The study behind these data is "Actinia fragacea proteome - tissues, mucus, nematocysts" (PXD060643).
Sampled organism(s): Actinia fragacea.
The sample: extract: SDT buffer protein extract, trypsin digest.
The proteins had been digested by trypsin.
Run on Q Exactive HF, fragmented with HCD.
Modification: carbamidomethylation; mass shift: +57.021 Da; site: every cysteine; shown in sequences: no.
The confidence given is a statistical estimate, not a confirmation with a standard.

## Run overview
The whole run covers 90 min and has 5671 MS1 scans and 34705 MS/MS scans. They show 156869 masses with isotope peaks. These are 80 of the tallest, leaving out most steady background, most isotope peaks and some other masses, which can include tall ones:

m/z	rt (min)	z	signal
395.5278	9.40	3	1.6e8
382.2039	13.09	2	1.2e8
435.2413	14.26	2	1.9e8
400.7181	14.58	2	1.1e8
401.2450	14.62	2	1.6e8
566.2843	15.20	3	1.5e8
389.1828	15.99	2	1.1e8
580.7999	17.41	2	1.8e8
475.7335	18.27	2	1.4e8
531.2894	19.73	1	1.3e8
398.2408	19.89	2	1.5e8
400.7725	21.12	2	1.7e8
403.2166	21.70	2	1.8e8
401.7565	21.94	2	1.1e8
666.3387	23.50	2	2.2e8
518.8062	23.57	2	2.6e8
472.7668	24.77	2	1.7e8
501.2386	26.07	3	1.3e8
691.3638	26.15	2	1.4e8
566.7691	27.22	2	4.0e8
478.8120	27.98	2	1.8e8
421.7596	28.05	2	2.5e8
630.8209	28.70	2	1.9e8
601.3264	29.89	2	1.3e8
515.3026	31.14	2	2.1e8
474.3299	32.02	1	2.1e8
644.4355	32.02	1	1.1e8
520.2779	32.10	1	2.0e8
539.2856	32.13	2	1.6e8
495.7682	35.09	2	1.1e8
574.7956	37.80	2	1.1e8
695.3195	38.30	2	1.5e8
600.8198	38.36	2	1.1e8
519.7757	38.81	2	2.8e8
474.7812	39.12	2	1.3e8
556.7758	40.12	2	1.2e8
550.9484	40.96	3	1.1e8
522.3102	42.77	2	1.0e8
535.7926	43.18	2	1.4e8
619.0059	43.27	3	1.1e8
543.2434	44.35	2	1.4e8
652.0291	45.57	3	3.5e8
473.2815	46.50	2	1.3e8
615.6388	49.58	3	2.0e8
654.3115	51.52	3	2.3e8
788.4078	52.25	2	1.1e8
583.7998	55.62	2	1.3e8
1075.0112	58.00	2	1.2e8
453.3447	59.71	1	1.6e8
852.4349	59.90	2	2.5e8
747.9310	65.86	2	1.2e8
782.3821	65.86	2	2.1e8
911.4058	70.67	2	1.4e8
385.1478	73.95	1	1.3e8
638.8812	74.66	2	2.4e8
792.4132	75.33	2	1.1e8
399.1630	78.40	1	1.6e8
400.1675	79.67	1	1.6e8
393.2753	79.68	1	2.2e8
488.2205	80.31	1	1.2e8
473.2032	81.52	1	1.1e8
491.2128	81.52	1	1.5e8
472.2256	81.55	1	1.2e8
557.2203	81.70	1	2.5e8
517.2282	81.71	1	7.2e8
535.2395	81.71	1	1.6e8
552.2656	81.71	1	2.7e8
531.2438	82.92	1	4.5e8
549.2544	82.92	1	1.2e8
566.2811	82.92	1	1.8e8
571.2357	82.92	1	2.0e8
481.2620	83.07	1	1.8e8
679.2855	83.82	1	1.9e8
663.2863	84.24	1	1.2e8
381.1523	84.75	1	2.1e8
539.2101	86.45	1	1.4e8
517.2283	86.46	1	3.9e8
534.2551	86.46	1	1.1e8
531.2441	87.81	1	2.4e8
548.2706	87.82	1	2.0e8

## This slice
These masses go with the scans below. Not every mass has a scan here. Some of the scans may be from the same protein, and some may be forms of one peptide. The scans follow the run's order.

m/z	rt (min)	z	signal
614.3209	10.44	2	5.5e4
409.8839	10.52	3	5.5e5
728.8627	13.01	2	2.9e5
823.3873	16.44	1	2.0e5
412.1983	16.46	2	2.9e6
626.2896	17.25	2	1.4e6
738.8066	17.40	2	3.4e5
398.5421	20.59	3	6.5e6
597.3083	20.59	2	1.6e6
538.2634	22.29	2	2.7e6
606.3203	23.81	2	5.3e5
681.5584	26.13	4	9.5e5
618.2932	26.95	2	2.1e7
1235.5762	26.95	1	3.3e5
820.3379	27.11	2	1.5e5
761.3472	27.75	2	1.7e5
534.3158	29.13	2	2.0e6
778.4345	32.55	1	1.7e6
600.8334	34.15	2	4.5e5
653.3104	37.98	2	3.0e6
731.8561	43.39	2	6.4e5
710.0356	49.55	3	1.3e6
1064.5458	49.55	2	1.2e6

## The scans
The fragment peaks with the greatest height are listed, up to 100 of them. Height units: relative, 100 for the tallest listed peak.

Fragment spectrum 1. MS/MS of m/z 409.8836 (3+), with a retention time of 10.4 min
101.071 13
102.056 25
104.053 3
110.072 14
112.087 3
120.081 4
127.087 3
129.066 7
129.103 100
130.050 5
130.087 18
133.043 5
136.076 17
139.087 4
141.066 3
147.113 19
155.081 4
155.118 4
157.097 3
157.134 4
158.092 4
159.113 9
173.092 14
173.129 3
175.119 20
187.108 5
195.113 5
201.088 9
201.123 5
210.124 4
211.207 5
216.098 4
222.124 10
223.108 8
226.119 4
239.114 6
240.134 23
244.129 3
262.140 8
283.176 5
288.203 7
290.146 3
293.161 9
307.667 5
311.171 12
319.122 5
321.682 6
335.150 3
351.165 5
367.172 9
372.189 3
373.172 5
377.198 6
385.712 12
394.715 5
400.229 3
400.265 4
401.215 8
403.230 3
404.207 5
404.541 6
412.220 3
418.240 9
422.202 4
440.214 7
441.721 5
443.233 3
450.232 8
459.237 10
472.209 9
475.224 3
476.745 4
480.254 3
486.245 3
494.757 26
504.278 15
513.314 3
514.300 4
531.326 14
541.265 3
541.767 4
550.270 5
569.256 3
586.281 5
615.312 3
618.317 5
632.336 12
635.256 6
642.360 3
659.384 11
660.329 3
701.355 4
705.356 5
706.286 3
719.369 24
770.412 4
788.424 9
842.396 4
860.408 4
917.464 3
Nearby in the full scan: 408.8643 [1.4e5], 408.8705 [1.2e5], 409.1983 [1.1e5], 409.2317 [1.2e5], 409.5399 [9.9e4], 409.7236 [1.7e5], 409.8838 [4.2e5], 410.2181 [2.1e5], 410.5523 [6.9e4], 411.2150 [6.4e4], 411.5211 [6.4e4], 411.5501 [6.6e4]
Peptide candidates:
  [Gln->pyro-Glu]-QKAEEQLRDK, probability 0.99
Source protein: Rootletin-like isoform X2 (LOC116290534, A0A6P8HLA1, Actinia tenebrosa)
Explained peaks: 129.103 is y1-18, 494.757 is y8(2+), 102.056 is imm. E, 240.134 is b2, 147.113 is y1, 130.087 is y1-17, 531.326 is y4, 101.071 is imm. Q, 385.712 is y6-18(2+), 311.171 is b3, 659.384 is y5, 222.124 is b2-18, 459.237 is y7(2+), 788.424 is y6, 293.161 is b3-18, 418.240 is y3, 450.232 is y7-18(2+), 401.215 is y3-17, 262.140 is y2, 223.108 is b2-17, 440.214 is b4, 404.541 is prec-17(3+) iso1, 321.682 is y5-17(2+), 404.207 is prec-17(3+), 283.176 is a3, 394.715 is y6(2+), 422.202 is b4-18, 541.767 is b9(2+) iso1, 514.300 is y4-17, 770.412 is y6-18, 412.220 is a4, 642.360 is y5-17, 486.245 is y8-17(2+), 513.314 is y4-18, 112.087 is imm. R-17, 569.256 is b5, 400.229 is y3-18, 244.129 is y2-18, 541.265 is b9(2+), 917.464 is y7

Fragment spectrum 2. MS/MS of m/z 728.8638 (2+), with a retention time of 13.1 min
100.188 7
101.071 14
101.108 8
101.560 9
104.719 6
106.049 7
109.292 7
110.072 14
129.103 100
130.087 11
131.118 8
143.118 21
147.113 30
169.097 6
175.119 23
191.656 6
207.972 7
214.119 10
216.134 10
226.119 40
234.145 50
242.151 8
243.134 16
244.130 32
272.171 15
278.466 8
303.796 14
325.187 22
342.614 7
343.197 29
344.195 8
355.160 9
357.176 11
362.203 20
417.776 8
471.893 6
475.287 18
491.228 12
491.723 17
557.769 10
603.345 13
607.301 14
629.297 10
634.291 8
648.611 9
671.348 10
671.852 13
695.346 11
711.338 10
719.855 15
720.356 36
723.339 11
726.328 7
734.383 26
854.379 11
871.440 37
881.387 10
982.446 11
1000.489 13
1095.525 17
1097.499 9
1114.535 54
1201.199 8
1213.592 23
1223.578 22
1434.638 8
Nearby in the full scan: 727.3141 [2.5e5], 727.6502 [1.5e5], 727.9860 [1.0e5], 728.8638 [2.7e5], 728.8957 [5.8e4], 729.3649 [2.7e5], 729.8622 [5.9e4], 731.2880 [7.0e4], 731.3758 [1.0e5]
Peptide candidates:
  DKVNEHMQLQSK, probability 0.99
Source protein: Rootletin-like isoform X2 (LOC116290534, A0A6P8HLA1, Actinia tenebrosa)
Explained peaks: 129.103 is y1-18, 1114.535 is y9, 234.145 is y2, 226.119 is b2-18, 871.440 is y7, 720.356 is prec-17(2+), 244.130 is b2, 147.113 is y1, 343.197 is b3, 734.383 is y6, 1213.592 is y10, 325.187 is b3-18, 1223.578 is b10, 362.203 is y3, 475.287 is y4, 491.723 is b8(2+), 1095.525 is b9, 719.855 is prec-18(2+), 607.301 is y10(2+), 110.072 is imm. H, 101.071 is imm. Q, 1000.489 is y8, 603.345 is y5, 671.852 is y11(2+) iso1, 723.339 is b6, 854.379 is b7, 982.446 is b8, 695.346 is a6, 130.087 is y1-17, 671.348 is y11(2+), 214.119 is internal VN, 557.769 is y9(2+), 216.134 is a2, 1097.499 is y9-17, 101.108 is imm. K, 344.195 is y3-18, 242.151 is internal QL

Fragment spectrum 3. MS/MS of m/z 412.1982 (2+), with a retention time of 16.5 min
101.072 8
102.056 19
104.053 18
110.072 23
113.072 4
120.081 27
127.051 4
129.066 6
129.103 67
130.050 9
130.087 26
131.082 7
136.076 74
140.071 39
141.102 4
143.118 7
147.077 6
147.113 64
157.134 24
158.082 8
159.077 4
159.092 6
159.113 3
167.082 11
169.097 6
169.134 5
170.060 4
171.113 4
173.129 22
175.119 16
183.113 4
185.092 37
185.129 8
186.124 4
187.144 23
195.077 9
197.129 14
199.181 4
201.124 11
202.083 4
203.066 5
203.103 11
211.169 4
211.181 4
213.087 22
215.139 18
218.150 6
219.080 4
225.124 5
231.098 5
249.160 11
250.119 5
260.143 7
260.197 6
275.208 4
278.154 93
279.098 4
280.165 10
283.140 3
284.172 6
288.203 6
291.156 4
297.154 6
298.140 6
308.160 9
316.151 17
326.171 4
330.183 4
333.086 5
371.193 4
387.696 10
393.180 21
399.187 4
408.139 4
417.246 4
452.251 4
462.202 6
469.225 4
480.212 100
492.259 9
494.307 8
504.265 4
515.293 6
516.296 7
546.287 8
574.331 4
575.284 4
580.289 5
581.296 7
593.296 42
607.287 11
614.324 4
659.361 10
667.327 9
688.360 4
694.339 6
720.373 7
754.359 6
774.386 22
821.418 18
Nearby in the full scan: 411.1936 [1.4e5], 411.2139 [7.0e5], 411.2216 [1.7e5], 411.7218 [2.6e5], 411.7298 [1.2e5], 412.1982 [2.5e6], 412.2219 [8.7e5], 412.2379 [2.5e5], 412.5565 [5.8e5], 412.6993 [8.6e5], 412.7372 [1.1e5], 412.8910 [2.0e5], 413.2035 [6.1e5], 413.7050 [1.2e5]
Peptide candidates:
  ETLSDMK, probability 0.99
Source protein: Rootletin-like isoform X2 (LOC116290534, A0A6P8HLA1, Actinia tenebrosa)
Explained peaks: 480.212 is y4, 278.154 is y2, 129.103 is y1-18, 147.113 is y1, 593.296 is y5, 130.087 is y1-17, 213.087 is b2-18, 393.180 is y3, 102.056 is a1, 104.053 is imm. M, 316.151 is internal LSD, 203.103 is a2, 260.143 is y2-18, 298.140 is internal LSD-18, 297.154 is y5(2+), 462.202 is y4-18, 694.339 is y6, 231.098 is b2, 575.284 is y5-18, 326.171 is b3-18

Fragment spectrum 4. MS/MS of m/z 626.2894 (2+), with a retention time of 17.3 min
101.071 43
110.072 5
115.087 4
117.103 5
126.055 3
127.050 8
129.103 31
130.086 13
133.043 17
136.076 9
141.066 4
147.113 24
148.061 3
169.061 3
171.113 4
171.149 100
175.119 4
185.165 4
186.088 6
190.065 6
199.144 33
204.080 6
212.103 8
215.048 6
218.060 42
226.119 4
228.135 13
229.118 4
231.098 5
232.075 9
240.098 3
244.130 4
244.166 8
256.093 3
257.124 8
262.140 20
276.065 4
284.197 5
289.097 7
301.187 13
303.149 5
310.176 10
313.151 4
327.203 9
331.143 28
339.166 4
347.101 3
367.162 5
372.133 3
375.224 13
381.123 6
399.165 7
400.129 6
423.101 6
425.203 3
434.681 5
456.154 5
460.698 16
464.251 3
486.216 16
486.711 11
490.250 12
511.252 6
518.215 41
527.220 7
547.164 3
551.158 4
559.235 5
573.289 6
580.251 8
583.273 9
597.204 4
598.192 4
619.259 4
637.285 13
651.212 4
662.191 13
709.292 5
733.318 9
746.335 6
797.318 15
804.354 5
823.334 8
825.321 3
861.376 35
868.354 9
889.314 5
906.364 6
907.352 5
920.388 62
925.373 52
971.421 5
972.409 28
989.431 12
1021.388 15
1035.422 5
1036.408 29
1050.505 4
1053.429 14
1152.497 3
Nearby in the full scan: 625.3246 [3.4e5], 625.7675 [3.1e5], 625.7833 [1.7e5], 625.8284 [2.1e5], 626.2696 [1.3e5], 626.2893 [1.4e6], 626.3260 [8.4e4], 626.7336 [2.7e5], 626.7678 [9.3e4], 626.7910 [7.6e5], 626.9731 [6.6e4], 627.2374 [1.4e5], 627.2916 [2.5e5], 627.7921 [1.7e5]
Peptide candidates:
  VVQGACM[Oxidation]DLDK, probability 0.99
Source protein: Rootletin-like isoform X2 (LOC116290534, A0A6P8HLA1, Actinia tenebrosa)
Explained peaks: 171.149 is a2, 925.373 is y8, 101.071 is imm. Q, 518.215 is y9-18(2+), 861.376 is y8-64, 199.144 is b2, 129.103 is y1-18, 1036.408 is y9-17, 147.113 is y1, 262.140 is y2, 133.043 is imm. C(cam), 797.318 is y6, 1053.429 is y9, 637.285 is y5, 375.224 is y3, 130.086 is y1-17, 228.135 is internal VQ, 989.431 is y9-64, 490.250 is y4, 310.176 is b3-17, 733.318 is y6-64, 232.075 is internal AC, 868.354 is y7, 327.203 is b3, 257.124 is internal QGA, 289.097 is internal GAC, 527.220 is y9(2+), 399.165 is y6(2+), 423.101 is internal CM[Oxidation]D, 204.080 is internal AC-28, 186.088 is internal QG, 573.289 is y5-64, 367.162 is y6-64(2+), 804.354 is y7-64, 434.681 is y7(2+), 1035.422 is y9-18, 244.130 is y2-18, 229.118 is internal DL, 1152.497 is y10

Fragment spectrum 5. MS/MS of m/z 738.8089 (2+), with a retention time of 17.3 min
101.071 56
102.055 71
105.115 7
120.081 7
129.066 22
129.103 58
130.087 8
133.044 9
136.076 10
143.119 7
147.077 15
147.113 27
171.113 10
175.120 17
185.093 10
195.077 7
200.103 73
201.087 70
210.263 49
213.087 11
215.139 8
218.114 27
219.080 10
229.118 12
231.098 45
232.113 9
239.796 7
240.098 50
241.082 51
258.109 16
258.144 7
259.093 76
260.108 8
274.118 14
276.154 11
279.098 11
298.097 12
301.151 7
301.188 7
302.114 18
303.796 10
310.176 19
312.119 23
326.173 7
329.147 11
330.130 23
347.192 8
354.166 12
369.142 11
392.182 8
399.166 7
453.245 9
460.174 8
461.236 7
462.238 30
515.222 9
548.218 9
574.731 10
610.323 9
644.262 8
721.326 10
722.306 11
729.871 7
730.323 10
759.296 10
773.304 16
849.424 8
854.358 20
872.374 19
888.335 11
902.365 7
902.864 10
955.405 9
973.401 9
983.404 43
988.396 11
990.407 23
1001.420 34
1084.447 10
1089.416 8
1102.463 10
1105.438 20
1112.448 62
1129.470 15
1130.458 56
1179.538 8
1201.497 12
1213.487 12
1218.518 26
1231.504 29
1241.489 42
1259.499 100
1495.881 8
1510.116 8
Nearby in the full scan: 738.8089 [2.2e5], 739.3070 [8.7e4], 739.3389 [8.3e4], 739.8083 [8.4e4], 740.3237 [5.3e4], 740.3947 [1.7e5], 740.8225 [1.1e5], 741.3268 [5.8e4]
Peptide candidates:
  EELDNRDEEEQA, probability 0.99
Source protein: Rootletin-like isoform X2 (LOC116290534, A0A6P8HLA1, Actinia tenebrosa)
Explained peaks: 1259.499 is b10, 259.093 is b2, 200.103 is y2-18, 102.055 is a1, 201.087 is y2-17, 1112.448 is b9-18, 101.071 is imm. Q, 1130.458 is b9, 241.082 is b2-18, 240.098 is internal EQ-18, 231.098 is a2, 983.404 is b8-18, 1241.489 is b10-18, 1001.420 is b8, 1231.504 is a10, 218.114 is y2, 1218.518 is y10, 990.407 is y8, 330.130 is y3-17, 854.358 is b7-18, 1105.438 is y9, 872.374 is b7, 258.109 is internal EQ, 354.166 is b3-18, 229.118 is internal LD, 1201.497 is y10-17, 329.147 is y3-18, 1102.463 is a9, 515.222 is internal NRDE

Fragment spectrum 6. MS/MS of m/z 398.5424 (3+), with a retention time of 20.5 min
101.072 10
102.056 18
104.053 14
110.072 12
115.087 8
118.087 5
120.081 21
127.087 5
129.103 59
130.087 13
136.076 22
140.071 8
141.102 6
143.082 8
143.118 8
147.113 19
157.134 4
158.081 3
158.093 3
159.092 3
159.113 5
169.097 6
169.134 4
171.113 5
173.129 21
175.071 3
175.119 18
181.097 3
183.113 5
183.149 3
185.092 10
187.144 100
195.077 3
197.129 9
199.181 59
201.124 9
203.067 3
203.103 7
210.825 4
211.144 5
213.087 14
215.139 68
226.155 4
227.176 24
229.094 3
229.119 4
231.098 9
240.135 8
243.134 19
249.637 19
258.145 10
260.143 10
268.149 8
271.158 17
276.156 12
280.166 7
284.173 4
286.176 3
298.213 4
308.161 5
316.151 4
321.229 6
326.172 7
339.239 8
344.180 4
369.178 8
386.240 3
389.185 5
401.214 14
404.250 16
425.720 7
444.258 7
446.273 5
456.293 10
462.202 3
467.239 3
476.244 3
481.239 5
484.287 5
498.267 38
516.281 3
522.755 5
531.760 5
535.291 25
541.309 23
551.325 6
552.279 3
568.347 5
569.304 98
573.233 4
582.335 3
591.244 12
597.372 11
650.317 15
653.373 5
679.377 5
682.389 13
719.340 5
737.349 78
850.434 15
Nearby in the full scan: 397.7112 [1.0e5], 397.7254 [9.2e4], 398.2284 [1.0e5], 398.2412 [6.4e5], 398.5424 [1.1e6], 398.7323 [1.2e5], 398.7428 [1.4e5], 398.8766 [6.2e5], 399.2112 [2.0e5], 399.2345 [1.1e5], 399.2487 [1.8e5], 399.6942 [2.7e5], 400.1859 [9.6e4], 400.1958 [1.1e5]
Peptide candidates:
  LETLSDMKEK, probability 0.99
Source protein: Rootletin-like isoform X2 (LOC116290534, A0A6P8HLA1, Actinia tenebrosa)
Explained peaks: 737.349 is y6, 215.139 is a2, 129.103 is y1-18, 535.291 is y4, 147.113 is y1, 243.134 is b2, 102.056 is imm. E, 404.250 is y3, 650.317 is y5, 850.434 is y7, 104.053 is imm. M, 130.087 is y1-17, 276.156 is y2, 258.145 is y2-18, 268.149 is y4(2+), 369.178 is y6(2+), 425.720 is y7(2+), 326.172 is b3-18, 719.340 is y6-18, 531.760 is y9-18(2+), 389.185 is internal MKE, 344.180 is b3, 316.151 is internal LSD, 467.239 is y8-18(2+), 386.240 is y3-18, 462.202 is internal SDMK, 476.244 is y8(2+)

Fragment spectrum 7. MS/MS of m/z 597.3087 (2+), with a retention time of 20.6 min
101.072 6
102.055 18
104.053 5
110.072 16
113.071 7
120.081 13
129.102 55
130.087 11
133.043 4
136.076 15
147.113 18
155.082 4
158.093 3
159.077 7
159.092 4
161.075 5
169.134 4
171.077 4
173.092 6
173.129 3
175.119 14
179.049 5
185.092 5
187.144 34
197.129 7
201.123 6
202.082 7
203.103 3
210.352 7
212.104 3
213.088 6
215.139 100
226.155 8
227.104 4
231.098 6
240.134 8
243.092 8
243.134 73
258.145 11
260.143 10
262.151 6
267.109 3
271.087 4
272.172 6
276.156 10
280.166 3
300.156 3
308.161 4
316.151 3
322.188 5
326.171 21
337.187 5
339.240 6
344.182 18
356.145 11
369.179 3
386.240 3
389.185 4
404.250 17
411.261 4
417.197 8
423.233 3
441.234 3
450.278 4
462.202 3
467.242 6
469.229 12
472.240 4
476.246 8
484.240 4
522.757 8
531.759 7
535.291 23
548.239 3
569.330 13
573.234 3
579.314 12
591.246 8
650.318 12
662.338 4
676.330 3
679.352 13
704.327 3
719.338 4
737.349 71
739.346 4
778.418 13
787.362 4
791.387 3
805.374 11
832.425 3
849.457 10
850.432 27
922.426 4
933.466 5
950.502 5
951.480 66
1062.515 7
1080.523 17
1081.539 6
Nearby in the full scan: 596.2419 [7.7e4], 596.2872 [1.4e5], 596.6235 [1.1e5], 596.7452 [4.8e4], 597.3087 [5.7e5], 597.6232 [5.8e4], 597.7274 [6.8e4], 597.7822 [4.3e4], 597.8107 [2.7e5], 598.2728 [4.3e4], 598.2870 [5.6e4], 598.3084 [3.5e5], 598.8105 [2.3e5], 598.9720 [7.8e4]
Same neutral mass as scan 6, in a different charge state and at about the same time. Recurring here: that scan's y2, y3, y4, y5, y6, y6(2+), y7 and y8(2+).
Peptide candidates:
  LETLSDMKEK, probability 0.99
Source protein: Rootletin-like isoform X2 (LOC116290534, A0A6P8HLA1, Actinia tenebrosa)
Explained peaks: 215.139 is a2, 243.134 is b2, 737.349 is y6, 951.480 is y8, 129.102 is y1-18, 850.432 is y7, 535.291 is y4, 326.171 is b3-18, 344.182 is b3, 102.055 is imm. E, 147.113 is y1, 404.250 is y3, 1080.523 is y9, 650.318 is y5, 258.145 is y2-18, 130.087 is y1-17, 276.156 is y2, 260.143 is internal MK, 417.197 is internal TLSD, 476.246 is y8(2+), 1062.515 is y9-18, 531.759 is y9-18(2+), 201.123 is internal LS, 467.242 is y8-18(2+), 213.088 is internal ET-18, 231.098 is internal ET, 104.053 is imm. M, 933.466 is y8-18, 719.338 is y6-18, 389.185 is internal MKE, 173.129 is internal LS-28, 462.202 is internal SDMK, 203.103 is internal ET-28, 386.240 is y3-18, 369.179 is y6(2+), 316.151 is internal LSD, 832.425 is y7-18
Probably co-isolated: TGSTAVQQTFR (2+, m/z 598.31): 159.077 is b2, 175.119 is y1, 322.188 is y2, 423.233 is y3, 679.352 is y5, 778.418 is y6, 849.457 is y7, 950.502 is y8

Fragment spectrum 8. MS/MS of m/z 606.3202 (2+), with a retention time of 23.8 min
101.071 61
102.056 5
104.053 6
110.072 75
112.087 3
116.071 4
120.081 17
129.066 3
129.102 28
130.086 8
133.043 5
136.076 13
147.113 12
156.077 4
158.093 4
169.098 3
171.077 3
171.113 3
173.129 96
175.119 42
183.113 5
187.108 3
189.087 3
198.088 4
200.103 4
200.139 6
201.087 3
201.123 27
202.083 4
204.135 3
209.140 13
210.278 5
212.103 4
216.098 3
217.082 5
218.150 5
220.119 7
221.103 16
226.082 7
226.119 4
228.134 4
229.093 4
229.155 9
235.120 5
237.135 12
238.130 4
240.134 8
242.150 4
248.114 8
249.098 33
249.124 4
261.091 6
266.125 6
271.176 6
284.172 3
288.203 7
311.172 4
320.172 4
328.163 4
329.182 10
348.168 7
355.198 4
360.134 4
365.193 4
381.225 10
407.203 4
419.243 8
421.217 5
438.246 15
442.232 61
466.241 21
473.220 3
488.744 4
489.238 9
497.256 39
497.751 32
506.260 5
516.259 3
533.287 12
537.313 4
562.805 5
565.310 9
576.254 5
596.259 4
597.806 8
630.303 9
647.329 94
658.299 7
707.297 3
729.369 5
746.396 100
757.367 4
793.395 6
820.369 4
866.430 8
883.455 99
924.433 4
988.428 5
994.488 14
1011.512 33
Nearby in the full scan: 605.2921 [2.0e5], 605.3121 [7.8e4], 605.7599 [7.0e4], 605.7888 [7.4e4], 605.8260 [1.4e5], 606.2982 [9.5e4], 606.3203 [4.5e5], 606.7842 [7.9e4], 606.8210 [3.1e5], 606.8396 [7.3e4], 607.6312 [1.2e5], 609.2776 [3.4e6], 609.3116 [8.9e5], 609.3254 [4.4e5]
Peptide candidates:
  SLQHVNNMIR, probability 0.99
Source protein: Rootletin-like isoform X2 (LOC116290534, A0A6P8HLA1, Actinia tenebrosa)
Explained peaks: 746.396 is y6, 883.455 is y7, 173.129 is a2, 647.329 is y5, 110.072 is imm. H, 101.071 is imm. Q, 442.232 is y7(2+), 175.119 is y1, 1011.512 is y8, 497.751 is y8-17(2+), 201.123 is b2, 466.241 is b4, 438.246 is a4, 994.488 is y8-17, 209.140 is internal HV-28, 533.287 is y4, 237.135 is internal HV, 329.182 is b3, 630.303 is y5-17, 565.310 is b5, 419.243 is y3, 866.430 is y7-17, 597.806 is prec-17(2+), 288.203 is y2, 266.125 is internal QH, 104.053 is imm. M, 793.395 is b7, 271.176 is y2-17, 562.805 is y9(2+), 506.260 is y8(2+), 183.113 is b2-18, 729.369 is y6-17, 360.134 is internal NNM, 242.150 is internal LQ, 924.433 is b8, 158.093 is y1-17, 365.193 is y6-17(2+), 311.172 is b3-18, 229.093 is internal NN, 537.313 is a5, 238.130 is internal QH-28, 328.163 is internal VNN, 473.220 is internal NNMI, 516.259 is y4-17, 112.087 is imm. R-17

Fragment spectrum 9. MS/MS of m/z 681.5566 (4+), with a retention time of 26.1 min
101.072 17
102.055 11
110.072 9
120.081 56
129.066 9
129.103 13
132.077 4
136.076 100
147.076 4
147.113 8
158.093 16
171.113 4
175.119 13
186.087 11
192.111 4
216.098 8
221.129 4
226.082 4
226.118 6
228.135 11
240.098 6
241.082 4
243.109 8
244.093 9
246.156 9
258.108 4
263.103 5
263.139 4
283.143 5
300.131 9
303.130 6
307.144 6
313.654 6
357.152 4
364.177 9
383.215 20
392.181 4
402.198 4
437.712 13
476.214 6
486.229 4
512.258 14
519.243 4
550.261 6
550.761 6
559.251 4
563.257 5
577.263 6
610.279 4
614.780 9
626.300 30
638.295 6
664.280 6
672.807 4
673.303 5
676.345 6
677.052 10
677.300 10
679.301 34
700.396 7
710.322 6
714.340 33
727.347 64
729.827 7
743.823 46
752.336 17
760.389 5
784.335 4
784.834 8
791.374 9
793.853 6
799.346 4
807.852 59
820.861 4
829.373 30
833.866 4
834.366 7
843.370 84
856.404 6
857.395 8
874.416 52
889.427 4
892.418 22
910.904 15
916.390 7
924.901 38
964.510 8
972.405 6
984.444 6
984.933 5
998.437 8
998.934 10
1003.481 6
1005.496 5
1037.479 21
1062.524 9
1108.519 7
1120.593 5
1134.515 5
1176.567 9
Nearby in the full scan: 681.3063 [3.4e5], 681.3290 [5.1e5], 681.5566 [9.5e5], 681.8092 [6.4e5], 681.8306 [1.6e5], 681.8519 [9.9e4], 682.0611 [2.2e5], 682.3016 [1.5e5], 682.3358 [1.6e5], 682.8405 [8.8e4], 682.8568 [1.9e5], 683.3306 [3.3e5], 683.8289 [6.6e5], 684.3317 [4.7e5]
Peptide candidates:
  AREELDNRDEEEQAYFTNEHAR via the M+1 peak, probability 0.99
Source protein: Rootletin-like isoform X2 (LOC116290534, A0A6P8HLA1, Actinia tenebrosa)
Explained peaks: 136.076 is imm. Y, 843.370 is b14(2+), 727.347 is y6, 807.852 is b13(2+), 120.081 is imm. F, 874.416 is y7, 743.823 is b12(2+), 924.901 is b15(2+), 679.301 is b11(2+), 714.340 is b6, 626.300 is y5, 1037.479 is y8, 383.215 is y3, 101.072 is imm. Q, 158.093 is y1-17, 512.258 is y4, 175.119 is y1, 437.712 is y7(2+), 102.055 is imm. E, 677.052 is prec-17(4+), 998.934 is b16(2+) iso1, 677.300 is prec-17(4+) iso1, 364.177 is y6(2+), 110.072 is imm. H, 244.093 is internal NE, 614.780 is b10(2+), 246.156 is y2, 857.395 is y7-17, 216.098 is internal TN, 998.437 is b16(2+), 834.366 is b14-18(2+), 1108.519 is y9, 916.390 is b15-17(2+), 856.404 is y7-18, 313.654 is y5(2+), 240.098 is internal EQ-18, 550.761 is b9(2+) iso1, 550.261 is b9(2+), 710.322 is y6-17, 226.082 is internal NE-18, 799.346 is b13-17(2+), 486.229 is b4, 610.279 is y10-17(2+), 519.243 is y8(2+), 258.108 is internal EQ, 192.111 is y3(2+)

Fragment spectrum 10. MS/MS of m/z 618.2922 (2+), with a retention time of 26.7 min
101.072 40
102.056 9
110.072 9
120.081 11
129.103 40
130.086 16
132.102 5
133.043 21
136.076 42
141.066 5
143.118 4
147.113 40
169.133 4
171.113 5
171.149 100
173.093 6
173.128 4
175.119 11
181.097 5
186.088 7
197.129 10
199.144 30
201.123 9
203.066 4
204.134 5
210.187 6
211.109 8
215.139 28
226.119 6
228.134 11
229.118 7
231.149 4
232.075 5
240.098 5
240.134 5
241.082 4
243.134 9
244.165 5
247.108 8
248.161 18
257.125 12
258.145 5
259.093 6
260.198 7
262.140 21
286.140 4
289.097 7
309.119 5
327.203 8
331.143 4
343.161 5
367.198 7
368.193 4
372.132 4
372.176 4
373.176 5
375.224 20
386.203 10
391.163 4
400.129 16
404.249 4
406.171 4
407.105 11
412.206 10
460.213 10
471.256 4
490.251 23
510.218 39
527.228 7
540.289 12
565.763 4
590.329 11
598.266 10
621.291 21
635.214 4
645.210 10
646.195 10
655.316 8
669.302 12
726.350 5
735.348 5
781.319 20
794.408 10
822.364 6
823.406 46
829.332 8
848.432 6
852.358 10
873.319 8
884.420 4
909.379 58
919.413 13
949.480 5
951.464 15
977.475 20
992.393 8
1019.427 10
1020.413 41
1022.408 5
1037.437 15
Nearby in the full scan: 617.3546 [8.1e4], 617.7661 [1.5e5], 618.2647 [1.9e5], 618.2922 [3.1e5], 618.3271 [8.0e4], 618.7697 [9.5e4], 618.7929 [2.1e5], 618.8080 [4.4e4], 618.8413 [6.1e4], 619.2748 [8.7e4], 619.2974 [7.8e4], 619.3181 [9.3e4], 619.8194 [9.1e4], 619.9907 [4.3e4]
Against scan 4, the neutral mass is about 15.99 Da lighter. Shared peaks include that scan's b2, b3, y1, y2, y3 and y4. Moved by the same mass, divided by the ion's charge: scan 4's y5 to 621.291, y6 to 781.319, y6(2+) to 391.163, y7 to 852.358, y8 to 909.379.
Peptide candidates:
  VVQGACMDLDK, probability 0.99
Source protein: Rootletin-like isoform X2 (LOC116290534, A0A6P8HLA1, Actinia tenebrosa)
Explained peaks: 171.149 is a2, 909.379 is y8, 1020.413 is y9-17, 129.103 is y1-18, 147.113 is y1, 101.072 is imm. Q, 510.218 is y9-18(2+), 199.144 is b2, 490.251 is y4, 262.140 is y2, 621.291 is y5, 133.043 is imm. C(cam), 781.319 is y6, 375.224 is y3, 130.086 is y1-17, 1037.437 is y9, 257.125 is internal QGA, 407.105 is internal CMD, 1019.427 is y9-18, 852.358 is y7, 598.266 is b6-17, 327.203 is b3, 289.097 is internal GAC, 367.198 is b4-17, 391.163 is y6(2+)

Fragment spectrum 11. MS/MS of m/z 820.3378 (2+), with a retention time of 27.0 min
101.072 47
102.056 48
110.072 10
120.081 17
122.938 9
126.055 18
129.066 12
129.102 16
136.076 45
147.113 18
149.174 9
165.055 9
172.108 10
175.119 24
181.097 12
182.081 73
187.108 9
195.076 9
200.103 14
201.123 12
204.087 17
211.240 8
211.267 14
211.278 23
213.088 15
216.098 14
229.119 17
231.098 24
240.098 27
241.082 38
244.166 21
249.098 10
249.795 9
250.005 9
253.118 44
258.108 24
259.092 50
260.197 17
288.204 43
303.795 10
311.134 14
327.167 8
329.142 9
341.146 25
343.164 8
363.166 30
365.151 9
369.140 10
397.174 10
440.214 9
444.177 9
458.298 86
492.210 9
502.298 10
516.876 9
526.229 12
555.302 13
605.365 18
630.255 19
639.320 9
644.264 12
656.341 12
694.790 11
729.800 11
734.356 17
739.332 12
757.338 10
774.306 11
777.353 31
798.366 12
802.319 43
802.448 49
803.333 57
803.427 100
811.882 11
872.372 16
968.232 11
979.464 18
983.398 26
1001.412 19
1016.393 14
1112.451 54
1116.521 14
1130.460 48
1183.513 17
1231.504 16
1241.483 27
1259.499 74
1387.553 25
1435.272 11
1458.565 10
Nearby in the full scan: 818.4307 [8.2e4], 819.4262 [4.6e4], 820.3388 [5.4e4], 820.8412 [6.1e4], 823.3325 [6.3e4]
Relative to scan 5, the neutral mass is about 163.06 Da heavier. Shared peaks include scan 5's b2, b7, b8, b9 and b10.
Peptide candidates:
  EELDNRDEEEQAY, probability 0.99
Source protein: Rootletin-like isoform X2 (LOC116290534, A0A6P8HLA1, Actinia tenebrosa)
Explained peaks: 1259.499 is b10, 182.081 is y1, 1112.451 is b9-18, 259.092 is b2, 1130.460 is b9, 102.056 is a1, 101.072 is imm. Q, 136.076 is imm. Y, 253.118 is y2, 241.082 is b2-18, 363.166 is y3-18, 1241.483 is b10-18, 983.398 is b8-18, 1387.553 is b11, 231.098 is a2, 630.255 is b10(2+), 1001.412 is b8, 872.372 is b7, 1231.504 is a10, 739.332 is b6-18, 729.800 is b12(2+), 757.338 is b6, 492.210 is y4-18

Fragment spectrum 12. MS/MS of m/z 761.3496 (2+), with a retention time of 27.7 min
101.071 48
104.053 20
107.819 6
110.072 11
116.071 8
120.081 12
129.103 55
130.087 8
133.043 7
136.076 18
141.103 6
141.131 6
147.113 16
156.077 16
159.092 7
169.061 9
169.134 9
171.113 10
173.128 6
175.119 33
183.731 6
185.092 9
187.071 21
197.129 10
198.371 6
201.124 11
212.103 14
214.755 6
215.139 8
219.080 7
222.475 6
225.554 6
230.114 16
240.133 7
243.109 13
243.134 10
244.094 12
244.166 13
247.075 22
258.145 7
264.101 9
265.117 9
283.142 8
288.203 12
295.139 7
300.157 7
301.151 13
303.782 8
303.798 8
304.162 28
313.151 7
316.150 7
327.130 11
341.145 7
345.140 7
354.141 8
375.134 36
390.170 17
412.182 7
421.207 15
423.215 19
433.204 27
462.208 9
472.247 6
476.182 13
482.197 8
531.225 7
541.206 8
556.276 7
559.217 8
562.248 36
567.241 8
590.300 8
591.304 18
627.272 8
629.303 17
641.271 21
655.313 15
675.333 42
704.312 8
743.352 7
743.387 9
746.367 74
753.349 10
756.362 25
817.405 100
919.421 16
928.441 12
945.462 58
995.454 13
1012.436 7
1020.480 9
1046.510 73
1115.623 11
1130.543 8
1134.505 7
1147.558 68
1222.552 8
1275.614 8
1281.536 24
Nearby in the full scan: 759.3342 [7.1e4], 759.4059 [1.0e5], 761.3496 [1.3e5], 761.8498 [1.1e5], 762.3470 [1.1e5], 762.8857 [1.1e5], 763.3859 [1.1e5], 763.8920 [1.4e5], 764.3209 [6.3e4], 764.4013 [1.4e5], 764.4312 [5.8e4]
Peptide candidates:
  MDQTTQAALEEER, probability 0.99
Source protein: Rootletin-like isoform X2 (LOC116290534, A0A6P8HLA1, Actinia tenebrosa)
Explained peaks: 817.405 is y7, 746.367 is y6, 1046.510 is y9, 1147.558 is y10, 945.462 is y8, 101.071 is imm. Q, 675.333 is y5, 562.248 is y4, 375.134 is b3, 175.119 is y1, 304.162 is y2, 433.204 is y3, 247.075 is b2, 104.053 is imm. M, 629.303 is y11-18(2+), 230.114 is internal QT, 212.103 is internal QT-18, 476.182 is b4, 301.151 is internal TQA, 928.441 is y8-17, 244.094 is internal DQ, 327.130 is internal DQT-18, 243.134 is internal LE, 1275.614 is y11, 283.142 is internal TQA-18, 559.217 is b5-18, 215.139 is internal LE-28, 219.080 is a2, 345.140 is internal DQT

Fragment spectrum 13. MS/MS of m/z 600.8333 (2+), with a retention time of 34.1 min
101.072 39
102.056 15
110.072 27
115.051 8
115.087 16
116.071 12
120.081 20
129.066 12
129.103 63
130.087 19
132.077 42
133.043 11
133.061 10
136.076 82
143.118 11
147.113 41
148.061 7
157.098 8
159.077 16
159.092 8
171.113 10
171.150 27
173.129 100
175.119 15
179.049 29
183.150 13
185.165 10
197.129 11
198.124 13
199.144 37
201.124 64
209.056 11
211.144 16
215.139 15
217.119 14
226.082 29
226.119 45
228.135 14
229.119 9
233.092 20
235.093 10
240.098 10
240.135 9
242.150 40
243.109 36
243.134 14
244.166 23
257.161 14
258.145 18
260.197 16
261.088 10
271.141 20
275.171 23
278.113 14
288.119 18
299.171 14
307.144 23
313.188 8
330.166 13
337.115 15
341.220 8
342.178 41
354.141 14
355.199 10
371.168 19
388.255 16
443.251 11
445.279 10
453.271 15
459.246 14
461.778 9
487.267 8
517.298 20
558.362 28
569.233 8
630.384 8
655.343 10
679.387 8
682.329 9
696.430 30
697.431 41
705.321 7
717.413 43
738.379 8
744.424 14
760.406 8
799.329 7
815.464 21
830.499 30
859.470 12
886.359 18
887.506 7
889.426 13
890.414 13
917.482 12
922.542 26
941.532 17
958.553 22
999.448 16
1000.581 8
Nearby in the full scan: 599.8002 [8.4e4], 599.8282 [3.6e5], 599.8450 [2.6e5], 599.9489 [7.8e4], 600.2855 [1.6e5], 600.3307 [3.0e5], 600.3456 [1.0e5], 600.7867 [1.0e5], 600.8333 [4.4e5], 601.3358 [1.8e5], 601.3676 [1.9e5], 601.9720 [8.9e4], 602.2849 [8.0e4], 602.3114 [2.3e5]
Peptide candidates:
  NQQLSLEIQK, probability 0.99
Source protein: Rootletin-like isoform X2 (LOC116290534, A0A6P8HLA1, Actinia tenebrosa)
Explained peaks: 129.103 is y1-18, 717.413 is y6, 147.113 is y1, 101.072 is imm. Q, 243.109 is b2, 830.499 is y7, 226.082 is b2-17, 275.171 is y2, 958.553 is y8, 517.298 is y4, 371.168 is b3, 130.087 is y1-17, 258.145 is y2-17, 941.532 is y8-17, 388.255 is y3, 102.056 is imm. E, 354.141 is b3-17, 257.161 is y2-18, 630.384 is y5

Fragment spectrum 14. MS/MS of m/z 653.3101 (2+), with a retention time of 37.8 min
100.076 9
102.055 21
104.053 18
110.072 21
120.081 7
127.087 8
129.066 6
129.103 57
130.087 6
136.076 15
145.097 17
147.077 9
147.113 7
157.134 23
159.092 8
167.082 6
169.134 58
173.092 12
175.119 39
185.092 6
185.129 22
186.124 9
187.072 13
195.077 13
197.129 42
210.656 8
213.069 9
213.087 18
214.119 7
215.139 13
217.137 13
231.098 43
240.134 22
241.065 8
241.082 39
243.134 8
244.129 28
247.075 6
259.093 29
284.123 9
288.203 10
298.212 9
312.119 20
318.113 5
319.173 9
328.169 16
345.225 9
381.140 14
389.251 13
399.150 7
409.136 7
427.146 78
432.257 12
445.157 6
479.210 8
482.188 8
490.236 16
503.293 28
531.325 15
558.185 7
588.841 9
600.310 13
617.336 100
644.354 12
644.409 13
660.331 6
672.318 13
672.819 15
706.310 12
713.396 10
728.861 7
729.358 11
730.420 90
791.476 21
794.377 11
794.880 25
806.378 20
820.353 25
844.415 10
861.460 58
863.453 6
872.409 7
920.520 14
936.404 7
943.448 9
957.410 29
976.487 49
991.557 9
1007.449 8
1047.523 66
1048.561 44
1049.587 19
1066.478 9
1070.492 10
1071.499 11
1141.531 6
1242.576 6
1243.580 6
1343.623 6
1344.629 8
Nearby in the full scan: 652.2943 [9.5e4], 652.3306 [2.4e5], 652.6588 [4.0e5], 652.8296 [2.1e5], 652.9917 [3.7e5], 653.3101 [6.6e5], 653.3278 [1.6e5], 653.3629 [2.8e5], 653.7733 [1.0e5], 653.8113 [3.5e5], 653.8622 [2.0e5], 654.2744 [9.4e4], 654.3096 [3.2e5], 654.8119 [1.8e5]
Peptide candidates:
  EEADMLNNTLR, probability 0.99
Source protein: Rootletin-like isoform X2 (LOC116290534, A0A6P8HLA1, Actinia tenebrosa)
Explained peaks: 617.336 is y5, 730.420 is y6, 427.146 is b4-18, 1047.523 is y9, 861.460 is y7, 976.487 is y8, 231.098 is a2, 197.129 is internal TL-18, 241.082 is b2-18, 175.119 is y1, 259.093 is b2, 503.293 is y4, 102.055 is a1, 312.119 is b3-18, 104.053 is imm. M, 215.139 is internal TL, 600.310 is y5-17, 389.251 is y3, 187.072 is internal AD, 288.203 is y2, 713.396 is y6-17, 558.185 is b5-18, 247.075 is internal DM, 445.157 is b4, 318.113 is internal ADM

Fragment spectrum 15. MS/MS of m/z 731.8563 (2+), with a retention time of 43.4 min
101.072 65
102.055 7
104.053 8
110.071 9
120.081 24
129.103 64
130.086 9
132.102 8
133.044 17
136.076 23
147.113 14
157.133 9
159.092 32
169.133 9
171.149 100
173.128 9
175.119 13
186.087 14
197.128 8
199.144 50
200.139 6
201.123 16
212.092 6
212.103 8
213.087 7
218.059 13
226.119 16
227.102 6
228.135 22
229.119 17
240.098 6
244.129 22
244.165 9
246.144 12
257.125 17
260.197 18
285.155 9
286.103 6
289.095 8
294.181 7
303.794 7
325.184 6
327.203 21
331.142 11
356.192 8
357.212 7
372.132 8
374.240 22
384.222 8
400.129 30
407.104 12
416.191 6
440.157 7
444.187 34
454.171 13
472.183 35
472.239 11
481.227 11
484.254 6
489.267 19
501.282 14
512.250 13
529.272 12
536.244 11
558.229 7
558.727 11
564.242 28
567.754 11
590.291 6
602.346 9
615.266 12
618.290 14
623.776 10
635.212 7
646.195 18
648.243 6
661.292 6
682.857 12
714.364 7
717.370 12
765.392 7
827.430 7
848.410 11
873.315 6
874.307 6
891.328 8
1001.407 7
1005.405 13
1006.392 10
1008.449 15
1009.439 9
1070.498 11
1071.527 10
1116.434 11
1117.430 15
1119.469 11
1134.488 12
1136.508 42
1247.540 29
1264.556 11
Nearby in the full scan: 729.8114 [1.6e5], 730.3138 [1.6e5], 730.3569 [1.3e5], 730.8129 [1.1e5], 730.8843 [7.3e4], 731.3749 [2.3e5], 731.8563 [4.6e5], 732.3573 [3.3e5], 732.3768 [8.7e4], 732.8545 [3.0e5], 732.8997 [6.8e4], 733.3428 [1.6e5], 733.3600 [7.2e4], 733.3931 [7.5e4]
Against scan 10, this peptide measures about 227.13 Da heavier. Shared peaks include scan 10's b2 and b3. Moved by the same mass: that scan's y1 to 374.240 (y3 here), y2 to 489.267 (y4 here), y3 to 602.346 (y5 here), y4 to 717.370 (y6 here), y5 to 848.410 (y7 here).
Peptide candidates:
  VVQGACMDLDKNL, probability 0.99
Source protein: Rootletin-like isoform X2 (LOC116290534, A0A6P8HLA1, Actinia tenebrosa)
Explained peaks: 171.149 is a2, 101.072 is imm. Q, 199.144 is b2, 1136.508 is y10, 1247.540 is y11-17, 374.240 is y3, 228.135 is y2-18, 327.203 is b3, 489.267 is y4, 229.119 is y2-17, 257.125 is internal QGA, 133.044 is imm. C(cam), 1008.449 is y8, 717.370 is y6, 246.144 is y2, 407.104 is internal CMD, 1119.469 is y10-17, 1264.556 is y11, 848.410 is y7, 472.239 is y4-17, 623.776 is y11-18(2+), 285.155 is internal VQG, 602.346 is y5, 289.095 is internal GAC, 384.222 is b4, 356.192 is internal VQGA, 104.053 is imm. M, 132.102 is y1, 357.212 is y3-17

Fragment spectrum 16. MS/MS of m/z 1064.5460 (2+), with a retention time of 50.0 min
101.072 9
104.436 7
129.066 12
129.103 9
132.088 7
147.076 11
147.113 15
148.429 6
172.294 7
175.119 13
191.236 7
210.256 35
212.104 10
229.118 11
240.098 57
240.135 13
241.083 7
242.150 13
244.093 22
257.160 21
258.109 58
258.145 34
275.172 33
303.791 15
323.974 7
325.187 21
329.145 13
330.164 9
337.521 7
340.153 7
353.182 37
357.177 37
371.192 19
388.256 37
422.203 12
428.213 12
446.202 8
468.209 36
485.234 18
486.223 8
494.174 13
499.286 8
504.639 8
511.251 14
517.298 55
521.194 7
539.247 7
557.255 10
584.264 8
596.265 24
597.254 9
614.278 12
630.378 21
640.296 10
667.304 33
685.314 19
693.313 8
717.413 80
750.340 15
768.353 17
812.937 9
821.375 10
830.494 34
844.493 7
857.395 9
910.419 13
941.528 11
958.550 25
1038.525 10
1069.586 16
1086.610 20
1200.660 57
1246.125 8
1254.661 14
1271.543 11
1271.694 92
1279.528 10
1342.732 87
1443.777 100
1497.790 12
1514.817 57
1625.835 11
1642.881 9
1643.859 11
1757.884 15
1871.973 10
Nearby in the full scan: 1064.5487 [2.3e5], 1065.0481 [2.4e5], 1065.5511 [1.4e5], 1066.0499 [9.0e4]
Compared with scan 13, this peptide measures about 927.43 Da heavier. The peaks in common include scan 13's y1, y2, y3, y4, y5, y6, y7 and y8.
Peptide candidates:
  EQLDQATAANQQLSLEIQK, probability 0.99
Source protein: Rootletin-like isoform X2 (LOC116290534, A0A6P8HLA1, Actinia tenebrosa)
Explained peaks: 1443.777 is y13, 1271.694 is y11, 1342.732 is y12, 717.413 is y6, 258.109 is b2, 1200.660 is y10, 1514.817 is y14, 240.098 is b2-18, 517.298 is y4, 388.256 is y3, 357.177 is internal QLD, 353.182 is b3-18, 468.209 is b4-18, 830.494 is y7, 258.145 is y2-17, 667.304 is b6-18, 275.172 is y2, 958.550 is y8, 596.265 is b5-18, 244.093 is internal DQ, 257.160 is y2-18, 630.378 is y5, 1086.610 is y9, 371.192 is b3, 685.314 is b6, 485.234 is internal QLDQ, 768.353 is b7-18, 1069.586 is y9-17, 1757.884 is y16, 147.113 is y1, 1254.661 is y11-17, 910.419 is b9-18, 242.150 is internal QL, 428.213 is internal LDQA, 1497.790 is y14-17, 614.278 is b5, 229.118 is internal LD, 1625.835 is y15-17, 941.528 is y8-17, 1642.881 is y15, 597.254 is b5-17, 857.395 is b8, 129.103 is y1-18, 812.937 is y15-18(2+), 101.072 is imm. Q, 330.164 is internal SLE, 486.223 is b4, 499.286 is y4-18, 241.083 is b2-17

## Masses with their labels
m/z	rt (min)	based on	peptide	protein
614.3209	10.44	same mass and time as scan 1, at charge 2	[Gln->pyro-Glu]-QKAEEQLRDK	Rootletin-like isoform X2 (A0A6P8HLA1)
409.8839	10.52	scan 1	[Gln->pyro-Glu]-QKAEEQLRDK	Rootletin-like isoform X2 (A0A6P8HLA1)
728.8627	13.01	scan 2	DKVNEHMQLQSK	Rootletin-like isoform X2 (A0A6P8HLA1)
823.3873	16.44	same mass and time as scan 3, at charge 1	ETLSDMK	Rootletin-like isoform X2 (A0A6P8HLA1)
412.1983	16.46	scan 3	ETLSDMK	Rootletin-like isoform X2 (A0A6P8HLA1)
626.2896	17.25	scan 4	VVQGACM[Oxidation]DLDK	Rootletin-like isoform X2 (A0A6P8HLA1)
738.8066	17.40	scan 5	EELDNRDEEEQA	Rootletin-like isoform X2 (A0A6P8HLA1)
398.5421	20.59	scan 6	LETLSDMKEK	Rootletin-like isoform X2 (A0A6P8HLA1)
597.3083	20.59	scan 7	LETLSDMKEK	Rootletin-like isoform X2 (A0A6P8HLA1)
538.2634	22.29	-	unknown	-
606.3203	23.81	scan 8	SLQHVNNMIR	Rootletin-like isoform X2 (A0A6P8HLA1)
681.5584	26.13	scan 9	AREELDNRDEEEQAYFTNEHAR via the M+1 peak	Rootletin-like isoform X2 (A0A6P8HLA1)
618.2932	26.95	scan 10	VVQGACMDLDK	Rootletin-like isoform X2 (A0A6P8HLA1)
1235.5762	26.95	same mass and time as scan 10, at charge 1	VVQGACMDLDK	Rootletin-like isoform X2 (A0A6P8HLA1)
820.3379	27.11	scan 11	EELDNRDEEEQAY	Rootletin-like isoform X2 (A0A6P8HLA1)
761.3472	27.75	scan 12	MDQTTQAALEEER	Rootletin-like isoform X2 (A0A6P8HLA1)
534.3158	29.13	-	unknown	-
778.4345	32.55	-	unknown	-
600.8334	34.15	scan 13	NQQLSLEIQK	Rootletin-like isoform X2 (A0A6P8HLA1)
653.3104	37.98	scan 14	EEADMLNNTLR	Rootletin-like isoform X2 (A0A6P8HLA1)
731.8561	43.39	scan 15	VVQGACMDLDKNL	Rootletin-like isoform X2 (A0A6P8HLA1)
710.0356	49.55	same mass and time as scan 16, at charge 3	EQLDQATAANQQLSLEIQK	Rootletin-like isoform X2 (A0A6P8HLA1)
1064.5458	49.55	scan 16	EQLDQATAANQQLSLEIQK	Rootletin-like isoform X2 (A0A6P8HLA1)

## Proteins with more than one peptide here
- Scans 1, 2, 3, 4, 5, 6, 7, 8, 9, 10, 11, 12, 13, 14, 15 and 16: 14 peptides of Rootletin-like isoform X2 (LOC116290534, A0A6P8HLA1, Actinia tenebrosa). These scans cover residues 258-286, 294-315, 354-366, 369-381, 385-404, 416-425 and 471-481 of its 2150 residues.